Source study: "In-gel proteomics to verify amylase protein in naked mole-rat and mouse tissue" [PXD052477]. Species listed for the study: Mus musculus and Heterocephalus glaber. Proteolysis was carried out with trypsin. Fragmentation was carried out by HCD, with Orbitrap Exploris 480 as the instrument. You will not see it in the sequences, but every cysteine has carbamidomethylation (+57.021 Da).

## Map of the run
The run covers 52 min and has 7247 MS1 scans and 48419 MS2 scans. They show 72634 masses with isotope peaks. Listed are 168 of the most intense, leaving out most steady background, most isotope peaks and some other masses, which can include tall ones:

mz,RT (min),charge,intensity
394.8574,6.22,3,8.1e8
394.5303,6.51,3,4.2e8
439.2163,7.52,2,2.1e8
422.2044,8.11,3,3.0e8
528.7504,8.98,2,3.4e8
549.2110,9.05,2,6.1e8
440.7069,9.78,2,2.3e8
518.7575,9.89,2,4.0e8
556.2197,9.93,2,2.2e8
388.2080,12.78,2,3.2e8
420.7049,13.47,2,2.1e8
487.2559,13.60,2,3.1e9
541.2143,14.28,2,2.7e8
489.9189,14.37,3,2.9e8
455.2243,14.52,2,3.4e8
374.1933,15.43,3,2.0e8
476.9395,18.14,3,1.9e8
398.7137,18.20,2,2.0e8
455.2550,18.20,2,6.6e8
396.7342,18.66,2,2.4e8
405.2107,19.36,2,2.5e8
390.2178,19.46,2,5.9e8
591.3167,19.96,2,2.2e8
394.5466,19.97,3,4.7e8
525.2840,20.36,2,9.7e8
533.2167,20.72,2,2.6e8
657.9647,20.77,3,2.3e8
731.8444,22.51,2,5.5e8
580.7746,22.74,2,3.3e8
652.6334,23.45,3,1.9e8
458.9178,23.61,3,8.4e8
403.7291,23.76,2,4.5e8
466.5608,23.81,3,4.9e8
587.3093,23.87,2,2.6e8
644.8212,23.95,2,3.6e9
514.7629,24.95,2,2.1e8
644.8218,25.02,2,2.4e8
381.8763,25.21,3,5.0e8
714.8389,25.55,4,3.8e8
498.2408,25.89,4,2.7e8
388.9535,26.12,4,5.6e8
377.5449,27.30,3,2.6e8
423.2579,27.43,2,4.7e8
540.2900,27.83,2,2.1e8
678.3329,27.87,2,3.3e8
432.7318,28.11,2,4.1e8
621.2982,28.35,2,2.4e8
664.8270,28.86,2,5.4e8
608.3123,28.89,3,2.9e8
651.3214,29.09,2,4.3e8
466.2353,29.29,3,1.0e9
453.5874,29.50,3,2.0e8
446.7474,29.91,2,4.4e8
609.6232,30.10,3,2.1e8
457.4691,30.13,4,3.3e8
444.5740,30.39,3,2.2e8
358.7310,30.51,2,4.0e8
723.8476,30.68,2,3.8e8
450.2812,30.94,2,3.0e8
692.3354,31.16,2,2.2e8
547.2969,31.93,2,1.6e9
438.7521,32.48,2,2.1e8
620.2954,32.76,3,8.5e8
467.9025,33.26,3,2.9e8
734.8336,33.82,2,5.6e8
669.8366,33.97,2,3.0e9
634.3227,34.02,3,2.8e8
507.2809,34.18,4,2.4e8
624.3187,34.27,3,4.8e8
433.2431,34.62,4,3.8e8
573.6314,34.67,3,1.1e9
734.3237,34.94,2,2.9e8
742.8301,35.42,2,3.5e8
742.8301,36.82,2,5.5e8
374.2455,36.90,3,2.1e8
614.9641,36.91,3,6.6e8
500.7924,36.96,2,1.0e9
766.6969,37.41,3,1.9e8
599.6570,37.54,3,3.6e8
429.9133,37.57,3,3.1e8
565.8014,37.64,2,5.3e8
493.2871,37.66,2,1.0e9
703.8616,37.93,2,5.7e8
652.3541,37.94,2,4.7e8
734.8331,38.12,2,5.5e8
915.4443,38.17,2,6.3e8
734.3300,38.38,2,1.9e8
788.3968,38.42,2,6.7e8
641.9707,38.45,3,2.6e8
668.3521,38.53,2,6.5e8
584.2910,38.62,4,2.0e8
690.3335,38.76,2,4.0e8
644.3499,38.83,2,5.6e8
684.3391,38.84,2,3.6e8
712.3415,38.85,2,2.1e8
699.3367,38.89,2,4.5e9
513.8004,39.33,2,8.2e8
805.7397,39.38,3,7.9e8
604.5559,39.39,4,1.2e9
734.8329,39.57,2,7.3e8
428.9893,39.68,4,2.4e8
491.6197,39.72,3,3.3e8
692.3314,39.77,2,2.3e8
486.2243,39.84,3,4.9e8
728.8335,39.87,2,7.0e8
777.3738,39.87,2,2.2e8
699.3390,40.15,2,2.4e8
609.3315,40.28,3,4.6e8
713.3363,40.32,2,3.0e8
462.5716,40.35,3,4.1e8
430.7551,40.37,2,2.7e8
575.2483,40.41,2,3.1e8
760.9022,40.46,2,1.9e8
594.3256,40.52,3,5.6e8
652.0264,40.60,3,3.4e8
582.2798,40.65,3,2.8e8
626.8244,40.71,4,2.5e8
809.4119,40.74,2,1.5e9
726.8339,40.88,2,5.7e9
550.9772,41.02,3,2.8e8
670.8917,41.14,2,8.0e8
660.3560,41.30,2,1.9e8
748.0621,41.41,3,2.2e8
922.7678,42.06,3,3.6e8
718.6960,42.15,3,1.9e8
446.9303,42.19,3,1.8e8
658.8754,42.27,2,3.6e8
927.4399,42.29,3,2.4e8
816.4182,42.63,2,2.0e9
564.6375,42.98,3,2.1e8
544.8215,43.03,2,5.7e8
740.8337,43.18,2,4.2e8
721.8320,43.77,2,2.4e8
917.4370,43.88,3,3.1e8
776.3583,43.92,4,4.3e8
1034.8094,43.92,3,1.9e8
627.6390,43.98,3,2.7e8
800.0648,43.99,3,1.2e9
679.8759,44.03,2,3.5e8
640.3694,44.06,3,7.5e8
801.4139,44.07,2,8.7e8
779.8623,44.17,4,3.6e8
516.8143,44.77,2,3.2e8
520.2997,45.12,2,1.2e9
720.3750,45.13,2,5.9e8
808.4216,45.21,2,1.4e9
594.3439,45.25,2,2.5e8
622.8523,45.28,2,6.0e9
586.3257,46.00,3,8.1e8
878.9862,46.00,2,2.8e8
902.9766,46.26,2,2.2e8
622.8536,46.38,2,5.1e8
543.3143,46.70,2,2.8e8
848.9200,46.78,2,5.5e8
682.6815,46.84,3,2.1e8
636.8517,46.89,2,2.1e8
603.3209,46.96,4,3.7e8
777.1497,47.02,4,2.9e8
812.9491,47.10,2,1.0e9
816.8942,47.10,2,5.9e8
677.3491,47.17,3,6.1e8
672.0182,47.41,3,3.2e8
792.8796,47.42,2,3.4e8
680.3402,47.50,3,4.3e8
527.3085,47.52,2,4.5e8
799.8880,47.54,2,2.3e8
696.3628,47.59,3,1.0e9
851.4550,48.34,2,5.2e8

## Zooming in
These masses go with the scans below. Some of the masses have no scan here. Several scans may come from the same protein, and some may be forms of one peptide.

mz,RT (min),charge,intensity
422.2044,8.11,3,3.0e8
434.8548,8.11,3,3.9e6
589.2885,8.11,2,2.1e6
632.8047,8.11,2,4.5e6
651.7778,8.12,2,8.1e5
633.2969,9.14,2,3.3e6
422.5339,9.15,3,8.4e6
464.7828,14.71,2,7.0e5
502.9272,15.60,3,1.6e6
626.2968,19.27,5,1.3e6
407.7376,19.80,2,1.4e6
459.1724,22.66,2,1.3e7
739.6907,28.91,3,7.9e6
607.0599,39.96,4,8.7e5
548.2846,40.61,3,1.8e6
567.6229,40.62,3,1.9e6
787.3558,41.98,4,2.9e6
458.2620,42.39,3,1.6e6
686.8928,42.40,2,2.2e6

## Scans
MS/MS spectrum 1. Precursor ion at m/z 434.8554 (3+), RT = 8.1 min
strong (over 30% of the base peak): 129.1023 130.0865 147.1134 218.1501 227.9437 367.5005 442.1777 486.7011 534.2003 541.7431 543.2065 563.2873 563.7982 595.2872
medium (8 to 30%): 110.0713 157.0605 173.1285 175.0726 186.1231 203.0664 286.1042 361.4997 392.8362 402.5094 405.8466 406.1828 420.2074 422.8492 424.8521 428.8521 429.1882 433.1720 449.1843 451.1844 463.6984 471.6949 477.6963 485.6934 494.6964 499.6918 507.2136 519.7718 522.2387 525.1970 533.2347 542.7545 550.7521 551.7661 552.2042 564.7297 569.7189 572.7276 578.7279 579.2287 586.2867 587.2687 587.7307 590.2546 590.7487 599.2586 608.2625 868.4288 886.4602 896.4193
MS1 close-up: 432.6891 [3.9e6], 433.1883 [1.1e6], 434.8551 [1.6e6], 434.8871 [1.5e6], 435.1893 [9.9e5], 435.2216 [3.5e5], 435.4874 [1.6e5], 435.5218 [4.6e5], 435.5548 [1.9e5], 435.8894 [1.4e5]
Fragment matches: 129.1023 [y(1)-18], 543.2065 [b(10)^2+], 442.1777 [b(8)^2+], 218.1501 [y(2)], 130.0865 [y(1)-17], 147.1134 [y(1)], 534.2003 [b(10)-18^2+], 541.7431 [y(10)-18^2+], 367.5005 [y(10)^3+], 550.7521 [y(10)^2+], 599.2586 [y(11)-18^2+], 429.1882 [parent-18^3+ isotope], 485.6934 [b(9)^2+], 428.8521 [parent-18^3+], 579.2287 [b(11)^2+ isotope], 578.7279 [b(11)^2+], 433.1720 [b(8)-18^2+], 608.2625 [y(11)^2+], 175.0726 [a(2)], 203.0664 [b(2)], 406.1828 [y(11)^3+ isotope], 186.1231 [internal GK], 449.1843 [y(8)-18^2+], 522.2387 [y(9)^2+], 405.8466 [y(11)^3+], 420.2074 [y(4)], 569.7189 [b(11)-18^2+]
Best candidate: SDGKISEQSDAK and a calcium ion in place of two protons (+37.947 Da), position not fixed by the fragments
ID confidence: 0.90
Other contenders: none

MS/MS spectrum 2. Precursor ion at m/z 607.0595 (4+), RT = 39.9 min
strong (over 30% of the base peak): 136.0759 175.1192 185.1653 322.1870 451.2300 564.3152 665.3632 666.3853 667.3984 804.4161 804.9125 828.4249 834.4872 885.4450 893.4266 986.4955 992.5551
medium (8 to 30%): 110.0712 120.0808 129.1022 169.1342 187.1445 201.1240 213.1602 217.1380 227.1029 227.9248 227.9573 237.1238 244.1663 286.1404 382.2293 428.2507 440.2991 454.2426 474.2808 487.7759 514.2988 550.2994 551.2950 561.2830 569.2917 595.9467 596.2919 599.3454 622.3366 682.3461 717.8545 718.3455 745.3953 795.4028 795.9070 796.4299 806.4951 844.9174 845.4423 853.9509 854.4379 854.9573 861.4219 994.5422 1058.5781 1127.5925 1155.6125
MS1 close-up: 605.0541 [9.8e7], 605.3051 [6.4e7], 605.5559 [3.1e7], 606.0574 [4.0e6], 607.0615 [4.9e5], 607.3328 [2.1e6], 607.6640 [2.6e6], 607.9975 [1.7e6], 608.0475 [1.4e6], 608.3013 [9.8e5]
Fragment matches: none
Best candidate: unassigned
A peptide near this m/z would explain some peaks: LVARPEPATGYTLEFR, 3+, precursor 607.33. Ions: 175.1192 [y(1)], 213.1602 [b(2)], 322.1870 [y(2)], 440.2991 [b(4)], 451.2300 [y(3)], 564.3152 [y(4)], 665.3632 [y(5)], 828.4249 [y(6)], 834.4872 [b(8)], 885.4450 [y(7)], 986.4955 [y(8)], 992.5551 [b(10)], 1155.6125 [b(11)]

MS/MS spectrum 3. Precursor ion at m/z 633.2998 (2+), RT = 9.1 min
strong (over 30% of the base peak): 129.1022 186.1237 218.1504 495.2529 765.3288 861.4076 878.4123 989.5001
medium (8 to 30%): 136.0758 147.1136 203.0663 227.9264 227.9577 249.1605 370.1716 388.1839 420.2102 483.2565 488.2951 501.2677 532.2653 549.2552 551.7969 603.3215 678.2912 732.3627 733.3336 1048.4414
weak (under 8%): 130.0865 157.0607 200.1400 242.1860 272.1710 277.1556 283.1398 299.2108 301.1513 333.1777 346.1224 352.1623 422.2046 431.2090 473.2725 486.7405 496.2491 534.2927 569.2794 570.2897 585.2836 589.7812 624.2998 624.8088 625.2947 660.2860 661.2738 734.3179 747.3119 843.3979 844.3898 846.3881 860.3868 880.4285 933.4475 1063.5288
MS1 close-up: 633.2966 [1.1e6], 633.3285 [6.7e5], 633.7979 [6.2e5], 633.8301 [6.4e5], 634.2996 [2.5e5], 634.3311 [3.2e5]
Relative to scan 1, this peptide measures about 36.96 Da lighter. Recurring here: that scan's b(2), y(1), y(2) and y(4). Shifted by that mass, divided by the ion's charge: that scan's y(10)^2+ to 532.2653, y(11)^2+ to 589.7812.
Fragment matches: 129.1022 [y(1)-18], 765.3288 [y(7)], 878.4123 [y(8)], 186.1237 [internal GK], 218.1504 [y(2)], 501.2677 [b(5)], 532.2653 [y(10)^2+], 420.2102 [y(4)], 370.1716 [b(4)-18], 147.1136 [y(1)], 203.0663 [b(2)], 483.2565 [b(5)-18], 388.1839 [b(4)], 549.2552 [y(5)], 1048.4414 [b(10)], 678.2912 [y(6)], 130.0865 [y(1)-17], 242.1860 [internal KI], 333.1777 [y(3)], 1063.5288 [y(10)], 846.3881 [b(8)], 589.7812 [y(11)^2+], 301.1513 [internal DGK], 473.2725 [a(5)], 747.3119 [y(7)-18], 346.1224 [internal SEQ[Deamidated]], 660.2860 [y(6)-18], 200.1400 [y(2)-18], 299.2108 [internal GKI], 661.2738 [y(6)-17], 570.2897 [b(6)-18]
Best candidate: SDGKISEQ[Deamidated]SDAK
ID confidence: 0.99
Other contenders: none

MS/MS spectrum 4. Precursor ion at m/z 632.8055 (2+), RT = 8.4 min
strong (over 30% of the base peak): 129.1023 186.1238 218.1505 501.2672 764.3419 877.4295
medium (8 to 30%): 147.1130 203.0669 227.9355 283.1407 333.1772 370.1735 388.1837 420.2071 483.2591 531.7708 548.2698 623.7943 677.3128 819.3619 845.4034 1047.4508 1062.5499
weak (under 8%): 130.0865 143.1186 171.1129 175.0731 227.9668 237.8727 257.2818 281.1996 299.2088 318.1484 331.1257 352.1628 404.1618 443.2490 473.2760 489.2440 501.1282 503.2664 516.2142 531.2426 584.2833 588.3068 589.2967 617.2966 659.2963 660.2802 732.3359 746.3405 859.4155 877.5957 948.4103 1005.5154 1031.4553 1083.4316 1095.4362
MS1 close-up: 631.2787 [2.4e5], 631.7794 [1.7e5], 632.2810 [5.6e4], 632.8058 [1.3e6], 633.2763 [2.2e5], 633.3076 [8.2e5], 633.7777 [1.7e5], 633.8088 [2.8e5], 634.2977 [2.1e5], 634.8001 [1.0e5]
Against scan 3, the neutral mass is about 0.99 Da lighter. Shared peaks include scan 3's b(2), b(4), b(5), y(1), y(2), y(3) and y(4). Shifted by that mass: that scan's b(8) to 845.4034, b(10) to 1047.4508, y(5) to 548.2698, y(6) to 677.3128, y(7) to 764.3419.
Fragment matches: 764.3419 [y(7)], 877.4295 [y(8)], 129.1023 [y(1)-18], 186.1238 [internal GK], 218.1505 [y(2)], 501.2672 [b(5)], 531.7708 [y(10)^2+], 677.3128 [y(6)], 370.1735 [b(4)-18], 420.2071 [y(4)], 147.1130 [y(1)], 388.1837 [b(4)], 483.2591 [b(5)-18], 1047.4508 [b(10)], 548.2698 [y(5)], 1062.5499 [y(10)], 623.7943 [parent-18^2+], 333.1772 [y(3)], 203.0669 [b(2)], 845.4034 [b(8)], 589.2967 [y(11)^2+], 746.3405 [y(7)-18], 859.4155 [y(8)-18], 130.0865 [y(1)-17], 503.2664 [y(9)^2+], 473.2760 [a(5)], 660.2802 [y(6)-17], 1005.5154 [y(9)], 531.2426 [y(5)-17], 588.3068 [b(6)], 175.0731 [a(2)], 659.2963 [y(6)-18], 331.1257 [internal QSD], 299.2088 [internal GKI]
Best candidate: SDGKISEQSDAK
ID confidence: 0.99
Other contenders: none
Probable co-eluting peptide: AVM[Oxidation]ESDQEQGR, 2+, precursor 633.27. Ions: 171.1129 [b(2)], 318.1484 [b(3)], 489.2440 [y(4)], 819.3619 [y(7)], 948.4103 [y(8)], 1095.4362 [y(9)]

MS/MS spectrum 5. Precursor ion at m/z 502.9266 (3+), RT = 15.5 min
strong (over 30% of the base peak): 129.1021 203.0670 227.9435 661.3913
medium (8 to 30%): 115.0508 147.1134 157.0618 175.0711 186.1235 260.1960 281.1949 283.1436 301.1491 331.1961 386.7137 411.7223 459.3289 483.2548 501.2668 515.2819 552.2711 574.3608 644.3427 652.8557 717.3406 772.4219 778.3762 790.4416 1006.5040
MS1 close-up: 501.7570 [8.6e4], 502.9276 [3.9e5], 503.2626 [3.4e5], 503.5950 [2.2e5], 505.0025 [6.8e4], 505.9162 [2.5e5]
Relative to scan 3, this peptide measures about 241.17 Da heavier. The peaks in common include scan 3's b(2), b(5) and y(1). Shifted by that mass: scan 3's y(2) to 459.3289 (y(4) here), y(3) to 574.3608 (y(5) here), y(4) to 661.3913 (y(6) here), y(5) to 790.4416 (y(7) here), y(7) to 1006.5040 (y(9) here).
Fragment matches: 129.1021 [y(1)-18], 661.3913 [y(6)], 203.0670 [b(2)], 652.8557 [y(12)^2+], 175.0711 [a(2)], 1006.5040 [y(9)], 386.7137 [y(7)-18^2+], 574.3608 [y(5)], 459.3289 [y(4)], 717.3406 [b(7)], 790.4416 [y(7)], 147.1134 [y(1)], 186.1235 [internal GK], 501.2668 [b(5)], 644.3427 [y(12)-17^2+], 331.1961 [y(6)^2+], 260.1960 [y(2)], 301.1491 [internal DGK], 483.2548 [b(5)-18], 772.4219 [y(7)-18]
Best candidate: SDGKISEQ[Deamidated]SDAKLK
ID confidence: 0.99
Other contenders: none

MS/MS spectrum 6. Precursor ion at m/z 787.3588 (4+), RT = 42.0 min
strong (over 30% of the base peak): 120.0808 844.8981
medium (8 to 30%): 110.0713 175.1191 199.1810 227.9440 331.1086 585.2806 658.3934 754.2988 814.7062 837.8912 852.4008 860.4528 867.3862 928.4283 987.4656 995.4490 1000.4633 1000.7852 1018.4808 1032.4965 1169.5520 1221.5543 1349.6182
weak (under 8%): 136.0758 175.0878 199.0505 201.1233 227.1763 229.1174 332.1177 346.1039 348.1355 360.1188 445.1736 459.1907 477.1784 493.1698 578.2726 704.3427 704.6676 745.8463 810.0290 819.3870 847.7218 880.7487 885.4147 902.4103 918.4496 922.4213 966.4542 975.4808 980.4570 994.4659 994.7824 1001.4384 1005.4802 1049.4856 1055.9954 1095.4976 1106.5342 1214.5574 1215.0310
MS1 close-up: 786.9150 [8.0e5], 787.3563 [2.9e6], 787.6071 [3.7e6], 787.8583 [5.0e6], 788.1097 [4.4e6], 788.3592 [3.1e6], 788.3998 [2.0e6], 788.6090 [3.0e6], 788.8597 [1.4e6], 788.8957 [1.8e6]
Fragment matches: 120.0808 [imm(F)], 844.8981 [y(15)^2+], 1032.4965 [y(9)], 110.0713 [imm(H)], 585.2806 [y(10)^2+], 987.4656 [y(18)^2+], 1221.5543 [y(22)^2+], 852.4008 [y(23)^3+], 1169.5520 [y(10)], 814.7062 [y(22)^3+], 658.3934 [y(5)], 175.1191 [y(1)], 860.4528 [y(7)], 1000.4633 [y(26)^3+], 902.4103 [y(16)^2+], 704.3427 [y(19)^3+], 136.0758 [imm(Y)], 975.4808 [y(8)], 201.1233 [internal IS], 1055.9954 [y(19)^2+], 445.1736 [internal WEE], 745.8463 [y(13)^2+], 229.1174 [internal ID]
Best candidate: FWEEISDEHGIDPTGTYHGDSDLQLER
ID confidence: 0.75
Other contenders: other (prob. 0.25)

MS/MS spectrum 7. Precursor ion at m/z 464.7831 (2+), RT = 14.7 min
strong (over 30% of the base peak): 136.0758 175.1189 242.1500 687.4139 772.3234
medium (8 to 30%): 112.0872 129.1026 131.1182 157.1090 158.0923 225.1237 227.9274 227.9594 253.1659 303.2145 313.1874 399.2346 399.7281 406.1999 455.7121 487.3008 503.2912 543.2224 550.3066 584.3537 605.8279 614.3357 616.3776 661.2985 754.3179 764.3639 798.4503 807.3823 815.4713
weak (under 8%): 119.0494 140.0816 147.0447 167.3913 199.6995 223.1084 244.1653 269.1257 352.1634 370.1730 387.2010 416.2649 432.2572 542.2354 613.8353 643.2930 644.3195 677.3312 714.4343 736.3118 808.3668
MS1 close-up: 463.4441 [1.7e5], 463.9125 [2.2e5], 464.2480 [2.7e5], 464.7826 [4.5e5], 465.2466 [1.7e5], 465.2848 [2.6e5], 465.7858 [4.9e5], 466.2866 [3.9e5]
Fragment matches: 687.4139 [y(6)], 175.1189 [y(1)], 242.1500 [b(2)], 503.2912 [y(4)], 616.3776 [y(5)], 157.1090 [y(1)-18], 313.1874 [b(3)], 399.7281 [y(7)-17^2+], 303.2145 [y(2)], 399.2346 [y(7)-18^2+], 225.1237 [b(2)-17], 815.4713 [y(7)], 112.0872 [imm(R-17)], 158.0923 [y(1)-17], 798.4503 [y(7)-17], 432.2572 [y(3)]
Best candidate: LQAIAEKR
ID confidence: 0.98
Other contenders: none

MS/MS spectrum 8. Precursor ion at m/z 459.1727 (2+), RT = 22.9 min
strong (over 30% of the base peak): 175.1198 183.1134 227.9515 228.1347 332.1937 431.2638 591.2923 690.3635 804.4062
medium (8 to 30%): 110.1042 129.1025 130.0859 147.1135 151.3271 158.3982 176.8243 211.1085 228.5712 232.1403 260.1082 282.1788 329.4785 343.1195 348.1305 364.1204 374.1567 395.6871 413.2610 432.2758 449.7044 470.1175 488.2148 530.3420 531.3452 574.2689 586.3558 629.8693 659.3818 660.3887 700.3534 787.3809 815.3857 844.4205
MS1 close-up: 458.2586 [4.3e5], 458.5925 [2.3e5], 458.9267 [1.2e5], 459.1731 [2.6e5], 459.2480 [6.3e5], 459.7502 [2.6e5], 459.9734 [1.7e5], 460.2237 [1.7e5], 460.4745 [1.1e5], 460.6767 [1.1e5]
Fragment matches: none
Best candidate: unidentified
A peptide near this m/z would explain some peaks: INVCVGQK, 2+, precursor 459.25. Ions: 147.1135 [y(1)], 228.1347 [b(2)], 332.1937 [y(3)], 431.2638 [y(4)], 591.2923 [y(5)], 690.3635 [y(6)], 804.4062 [y(7)]

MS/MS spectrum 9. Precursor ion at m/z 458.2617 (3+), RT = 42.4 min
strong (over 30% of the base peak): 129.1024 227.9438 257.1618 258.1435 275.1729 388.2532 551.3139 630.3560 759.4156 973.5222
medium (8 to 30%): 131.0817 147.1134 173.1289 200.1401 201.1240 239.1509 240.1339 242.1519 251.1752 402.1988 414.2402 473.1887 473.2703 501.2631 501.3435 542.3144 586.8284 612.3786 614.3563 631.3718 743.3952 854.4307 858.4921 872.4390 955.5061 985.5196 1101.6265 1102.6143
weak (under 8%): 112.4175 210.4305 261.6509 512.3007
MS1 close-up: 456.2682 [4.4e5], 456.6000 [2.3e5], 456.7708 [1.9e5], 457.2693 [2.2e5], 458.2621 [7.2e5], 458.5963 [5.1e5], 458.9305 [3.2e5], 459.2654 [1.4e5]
Fragment matches: 129.1024 [y(1)-18], 630.3560 [y(11)^2+], 973.5222 [y(8)], 258.1435 [b(5)^2+], 551.3139 [y(9)^2+], 388.2532 [y(3)], 275.1729 [y(2)], 257.1618 [y(2)-18], 759.4156 [y(6)], 872.4390 [b(8)], 402.1988 [internal SAKD], 173.1289 [a(2)], 501.3435 [y(4)], 858.4921 [y(7)], 147.1134 [y(1)], 201.1240 [b(2)], 473.1887 [internal DVEE], 614.3563 [b(6)], 743.3952 [b(7)], 955.5061 [y(8)-18], 200.1401 [internal AK], 1101.6265 [y(9)], 985.5196 [b(9)], 242.1519 [internal IQ], 612.3786 [y(5)-18], 586.8284 [y(10)^2+], 251.1752 [y(4)^2+], 854.4307 [b(8)-18], 542.3144 [y(9)-18^2+]
Best candidate: LSAKDVEELIQK
ID confidence: 0.99
Other contenders: none

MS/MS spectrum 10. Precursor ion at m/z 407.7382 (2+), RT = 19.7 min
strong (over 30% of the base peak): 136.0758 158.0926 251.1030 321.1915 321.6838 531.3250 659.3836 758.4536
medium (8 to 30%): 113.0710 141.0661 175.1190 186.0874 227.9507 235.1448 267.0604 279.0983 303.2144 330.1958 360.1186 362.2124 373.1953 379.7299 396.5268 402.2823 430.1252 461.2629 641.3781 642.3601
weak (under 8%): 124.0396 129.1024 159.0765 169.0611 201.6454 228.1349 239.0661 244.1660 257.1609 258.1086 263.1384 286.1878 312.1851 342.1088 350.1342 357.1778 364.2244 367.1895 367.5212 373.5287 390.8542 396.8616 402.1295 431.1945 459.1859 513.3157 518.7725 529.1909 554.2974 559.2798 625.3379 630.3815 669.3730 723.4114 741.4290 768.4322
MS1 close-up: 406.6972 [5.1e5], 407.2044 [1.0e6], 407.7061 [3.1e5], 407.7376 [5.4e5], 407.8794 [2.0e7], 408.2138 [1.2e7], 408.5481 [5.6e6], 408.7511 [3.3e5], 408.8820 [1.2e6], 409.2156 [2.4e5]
Fragment matches: none
Best candidate: not identified

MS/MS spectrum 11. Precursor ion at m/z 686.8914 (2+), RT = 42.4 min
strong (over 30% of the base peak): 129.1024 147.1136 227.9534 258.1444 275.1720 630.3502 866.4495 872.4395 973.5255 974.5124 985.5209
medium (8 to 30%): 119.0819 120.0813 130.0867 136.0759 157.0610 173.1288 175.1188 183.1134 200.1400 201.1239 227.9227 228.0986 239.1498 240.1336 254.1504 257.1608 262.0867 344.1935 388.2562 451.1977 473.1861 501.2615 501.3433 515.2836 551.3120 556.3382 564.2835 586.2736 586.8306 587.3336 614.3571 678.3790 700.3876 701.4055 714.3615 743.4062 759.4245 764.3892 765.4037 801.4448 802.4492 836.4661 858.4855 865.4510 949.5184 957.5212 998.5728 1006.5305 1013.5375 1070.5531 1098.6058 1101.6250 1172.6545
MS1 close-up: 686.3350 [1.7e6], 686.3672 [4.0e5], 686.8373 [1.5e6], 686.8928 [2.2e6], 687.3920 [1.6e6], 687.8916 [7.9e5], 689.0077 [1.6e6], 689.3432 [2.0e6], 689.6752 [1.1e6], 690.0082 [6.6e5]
Same neutral mass as scan 9, in a different charge state and at about the same time. Shared peaks include scan 9's y(4), y(6), y(7), y(8), y(9), y(9)^2+, y(10)^2+ and y(11)^2+.
Fragment matches: 129.1024 [y(1)-18], 973.5255 [y(8)], 258.1444 [y(2)-17], 985.5209 [b(9)], 275.1720 [y(2)], 872.4395 [b(8)], 630.3502 [y(11)^2+], 147.1136 [y(1)], 759.4245 [y(6)], 551.3120 [y(9)^2+], 200.1400 [internal AK], 257.1608 [y(2)-18], 858.4855 [y(7)], 388.2562 [y(3)], 515.2836 [b(5)], 201.1239 [b(2)], 614.3571 [b(6)], 1098.6058 [b(10)], 678.3790 [parent-17^2+], 1101.6250 [y(9)], 473.1861 [internal DVEE], 587.3336 [y(10)^2+ isotope], 183.1134 [b(2)-18], 130.0867 [y(1)-17], 1172.6545 [y(10)], 254.1504 [b(3)-18], 586.8306 [y(10)^2+], 501.3433 [y(4)], 173.1288 [a(2)], 957.5212 [a(9)]
Best candidate: LSAKDVEELIQK
ID confidence: 0.99
Other contenders: none

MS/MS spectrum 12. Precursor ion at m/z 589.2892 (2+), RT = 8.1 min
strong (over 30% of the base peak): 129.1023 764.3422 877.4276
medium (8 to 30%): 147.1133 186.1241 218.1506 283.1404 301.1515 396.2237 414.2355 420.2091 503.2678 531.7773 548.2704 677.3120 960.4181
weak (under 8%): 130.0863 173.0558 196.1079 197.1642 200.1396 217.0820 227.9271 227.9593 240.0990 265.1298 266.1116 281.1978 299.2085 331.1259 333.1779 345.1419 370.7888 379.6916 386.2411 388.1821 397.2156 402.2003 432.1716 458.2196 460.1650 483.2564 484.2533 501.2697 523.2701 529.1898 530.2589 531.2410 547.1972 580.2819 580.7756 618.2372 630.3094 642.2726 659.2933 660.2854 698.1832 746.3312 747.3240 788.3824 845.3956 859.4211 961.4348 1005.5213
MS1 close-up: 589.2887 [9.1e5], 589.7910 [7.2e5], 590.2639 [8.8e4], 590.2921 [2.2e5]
Relative to scan 4, this peptide measures about 87.03 Da lighter. The two peak together, so the shorter may have broken off the longer in the ion source. Shared peaks include that scan's y(4), y(5), y(6), y(7), y(8), y(9), y(9)^2+ and y(10)^2+. Moved by the same mass: that scan's b(4) to 301.1515 (b(3) here), b(5) to 414.2355 (b(4) here), b(6) to 501.2697 (b(5) here), b(10) to 960.4181 (b(9) here).
Fragment matches: 764.3422 [y(7)], 129.1023 [y(1)-18], 877.4276 [y(8)], 283.1404 [b(3)-18], 414.2355 [b(4)], 218.1506 [y(2)], 301.1515 [b(3)], 186.1241 [internal GK], 420.2091 [y(4)], 677.3120 [y(6)], 531.7773 [y(10)^2+], 147.1133 [y(1)], 396.2237 [b(4)-18], 960.4181 [b(9)], 548.2704 [y(5)], 503.2678 [y(9)^2+], 333.1779 [y(3)], 130.0863 [y(1)-17], 859.4211 [y(8)-18], 531.2410 [y(5)-17], 746.3312 [y(7)-18], 501.2697 [b(5)], 345.1419 [internal SEQ], 660.2854 [y(6)-17], 386.2411 [a(4)], 580.2819 [parent-18^2+], 845.3956 [b(8)], 530.2589 [y(5)-18], 299.2085 [internal GKI], 331.1259 [internal QSD], 580.7756 [parent-17^2+], 630.3094 [b(6)], 432.1716 [internal SEQS], 200.1396 [y(2)-18], 1005.5213 [y(9)], 659.2933 [y(6)-18], 460.1650 [internal EQSD], 483.2564 [b(5)-18], 523.2701 [y(10)-17^2+], 747.3240 [y(7)-17], 397.2156 [b(4)-17], 402.2003 [y(4)-18], 217.0820 [internal SE], 379.6916 [b(7)^2+], 173.0558 [b(2)]
Best candidate: DGKISEQSDAK
ID confidence: 0.99
Other contenders: none

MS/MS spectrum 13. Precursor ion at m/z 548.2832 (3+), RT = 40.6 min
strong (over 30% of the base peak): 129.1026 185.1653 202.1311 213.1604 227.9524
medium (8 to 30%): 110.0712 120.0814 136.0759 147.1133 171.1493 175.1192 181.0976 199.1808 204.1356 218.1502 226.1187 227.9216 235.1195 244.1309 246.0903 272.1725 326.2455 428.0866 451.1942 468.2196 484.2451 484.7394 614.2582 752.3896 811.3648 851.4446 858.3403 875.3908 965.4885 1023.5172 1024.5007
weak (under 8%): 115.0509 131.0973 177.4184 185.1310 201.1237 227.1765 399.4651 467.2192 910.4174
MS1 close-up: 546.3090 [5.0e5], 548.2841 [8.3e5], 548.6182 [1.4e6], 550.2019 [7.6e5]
Fragment matches: none
Best candidate: not identified

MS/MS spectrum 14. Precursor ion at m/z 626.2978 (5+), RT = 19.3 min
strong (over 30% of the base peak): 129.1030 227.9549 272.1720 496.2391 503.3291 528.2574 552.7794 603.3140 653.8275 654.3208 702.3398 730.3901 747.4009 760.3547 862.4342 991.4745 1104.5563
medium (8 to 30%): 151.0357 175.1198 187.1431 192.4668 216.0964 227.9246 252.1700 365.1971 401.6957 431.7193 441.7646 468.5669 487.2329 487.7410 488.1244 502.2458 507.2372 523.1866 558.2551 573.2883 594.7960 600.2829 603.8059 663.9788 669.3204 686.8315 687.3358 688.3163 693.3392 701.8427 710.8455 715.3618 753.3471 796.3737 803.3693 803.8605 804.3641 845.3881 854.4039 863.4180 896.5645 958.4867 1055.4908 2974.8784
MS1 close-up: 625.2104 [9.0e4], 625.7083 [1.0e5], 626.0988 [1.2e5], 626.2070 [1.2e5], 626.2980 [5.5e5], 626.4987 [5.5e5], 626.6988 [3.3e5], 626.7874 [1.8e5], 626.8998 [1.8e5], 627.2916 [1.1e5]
Fragment matches: none
Best candidate: no reliable match

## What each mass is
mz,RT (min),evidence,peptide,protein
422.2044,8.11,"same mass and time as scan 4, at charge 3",SDGKISEQSDAK,Atp5f1a
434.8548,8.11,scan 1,"SDGKISEQSDAK plus a calcium ion in place of two protons (+37.947 Da), site not determined",Atp5f1a
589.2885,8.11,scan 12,DGKISEQSDAK,Atp5f1a
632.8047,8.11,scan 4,SDGKISEQSDAK,Atp5f1a
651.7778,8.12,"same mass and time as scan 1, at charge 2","SDGKISEQSDAK, carrying a calcium ion in place of two protons (+37.947 Da) at an undetermined site",Atp5f1a
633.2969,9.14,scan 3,SDGKISEQ[Deamidated]SDAK,Atp5f1a
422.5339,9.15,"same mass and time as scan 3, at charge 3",SDGKISEQ[Deamidated]SDAK,Atp5f1a
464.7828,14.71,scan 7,LQAIAEKR,LOW QUALITY PROTEIN: A-kinase anchor protein 2 (A0AAX6PBG6) (or a close relative)
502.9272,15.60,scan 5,SDGKISEQ[Deamidated]SDAKLK,Atp5f1a
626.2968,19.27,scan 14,no label,-
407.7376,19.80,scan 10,no label,-
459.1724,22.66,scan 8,no label,-
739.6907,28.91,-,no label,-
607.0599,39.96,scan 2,no label,-
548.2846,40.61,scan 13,no label,-
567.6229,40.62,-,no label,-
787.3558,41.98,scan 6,FWEEISDEHGIDPTGTYHGDSDLQLER (uncertain),-
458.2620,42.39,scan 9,LSAKDVEELIQK,LOW QUALITY PROTEIN: A-kinase anchor protein 2 (A0AAX6PBG6)
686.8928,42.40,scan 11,LSAKDVEELIQK,LOW QUALITY PROTEIN: A-kinase anchor protein 2 (A0AAX6PBG6)

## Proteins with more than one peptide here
- Scans 1, 3, 4, 5 and 12: 3 peptides of ATP synthase F(1) complex subunit alpha, mitochondrial (Atp5f1a, Q03265, Mus musculus). These scans cover residues 528-541 of its 553 residues.
- Scans 7, 9 and 11: 2 peptides of LOW QUALITY PROTEIN: A-kinase anchor protein 2 (LOC101719133, A0AAX6PBG6, Heterocephalus glaber). These scans cover residues 13-20 and 196-207 of its 1303 residues. 1 of the peptides could also come from a close relative.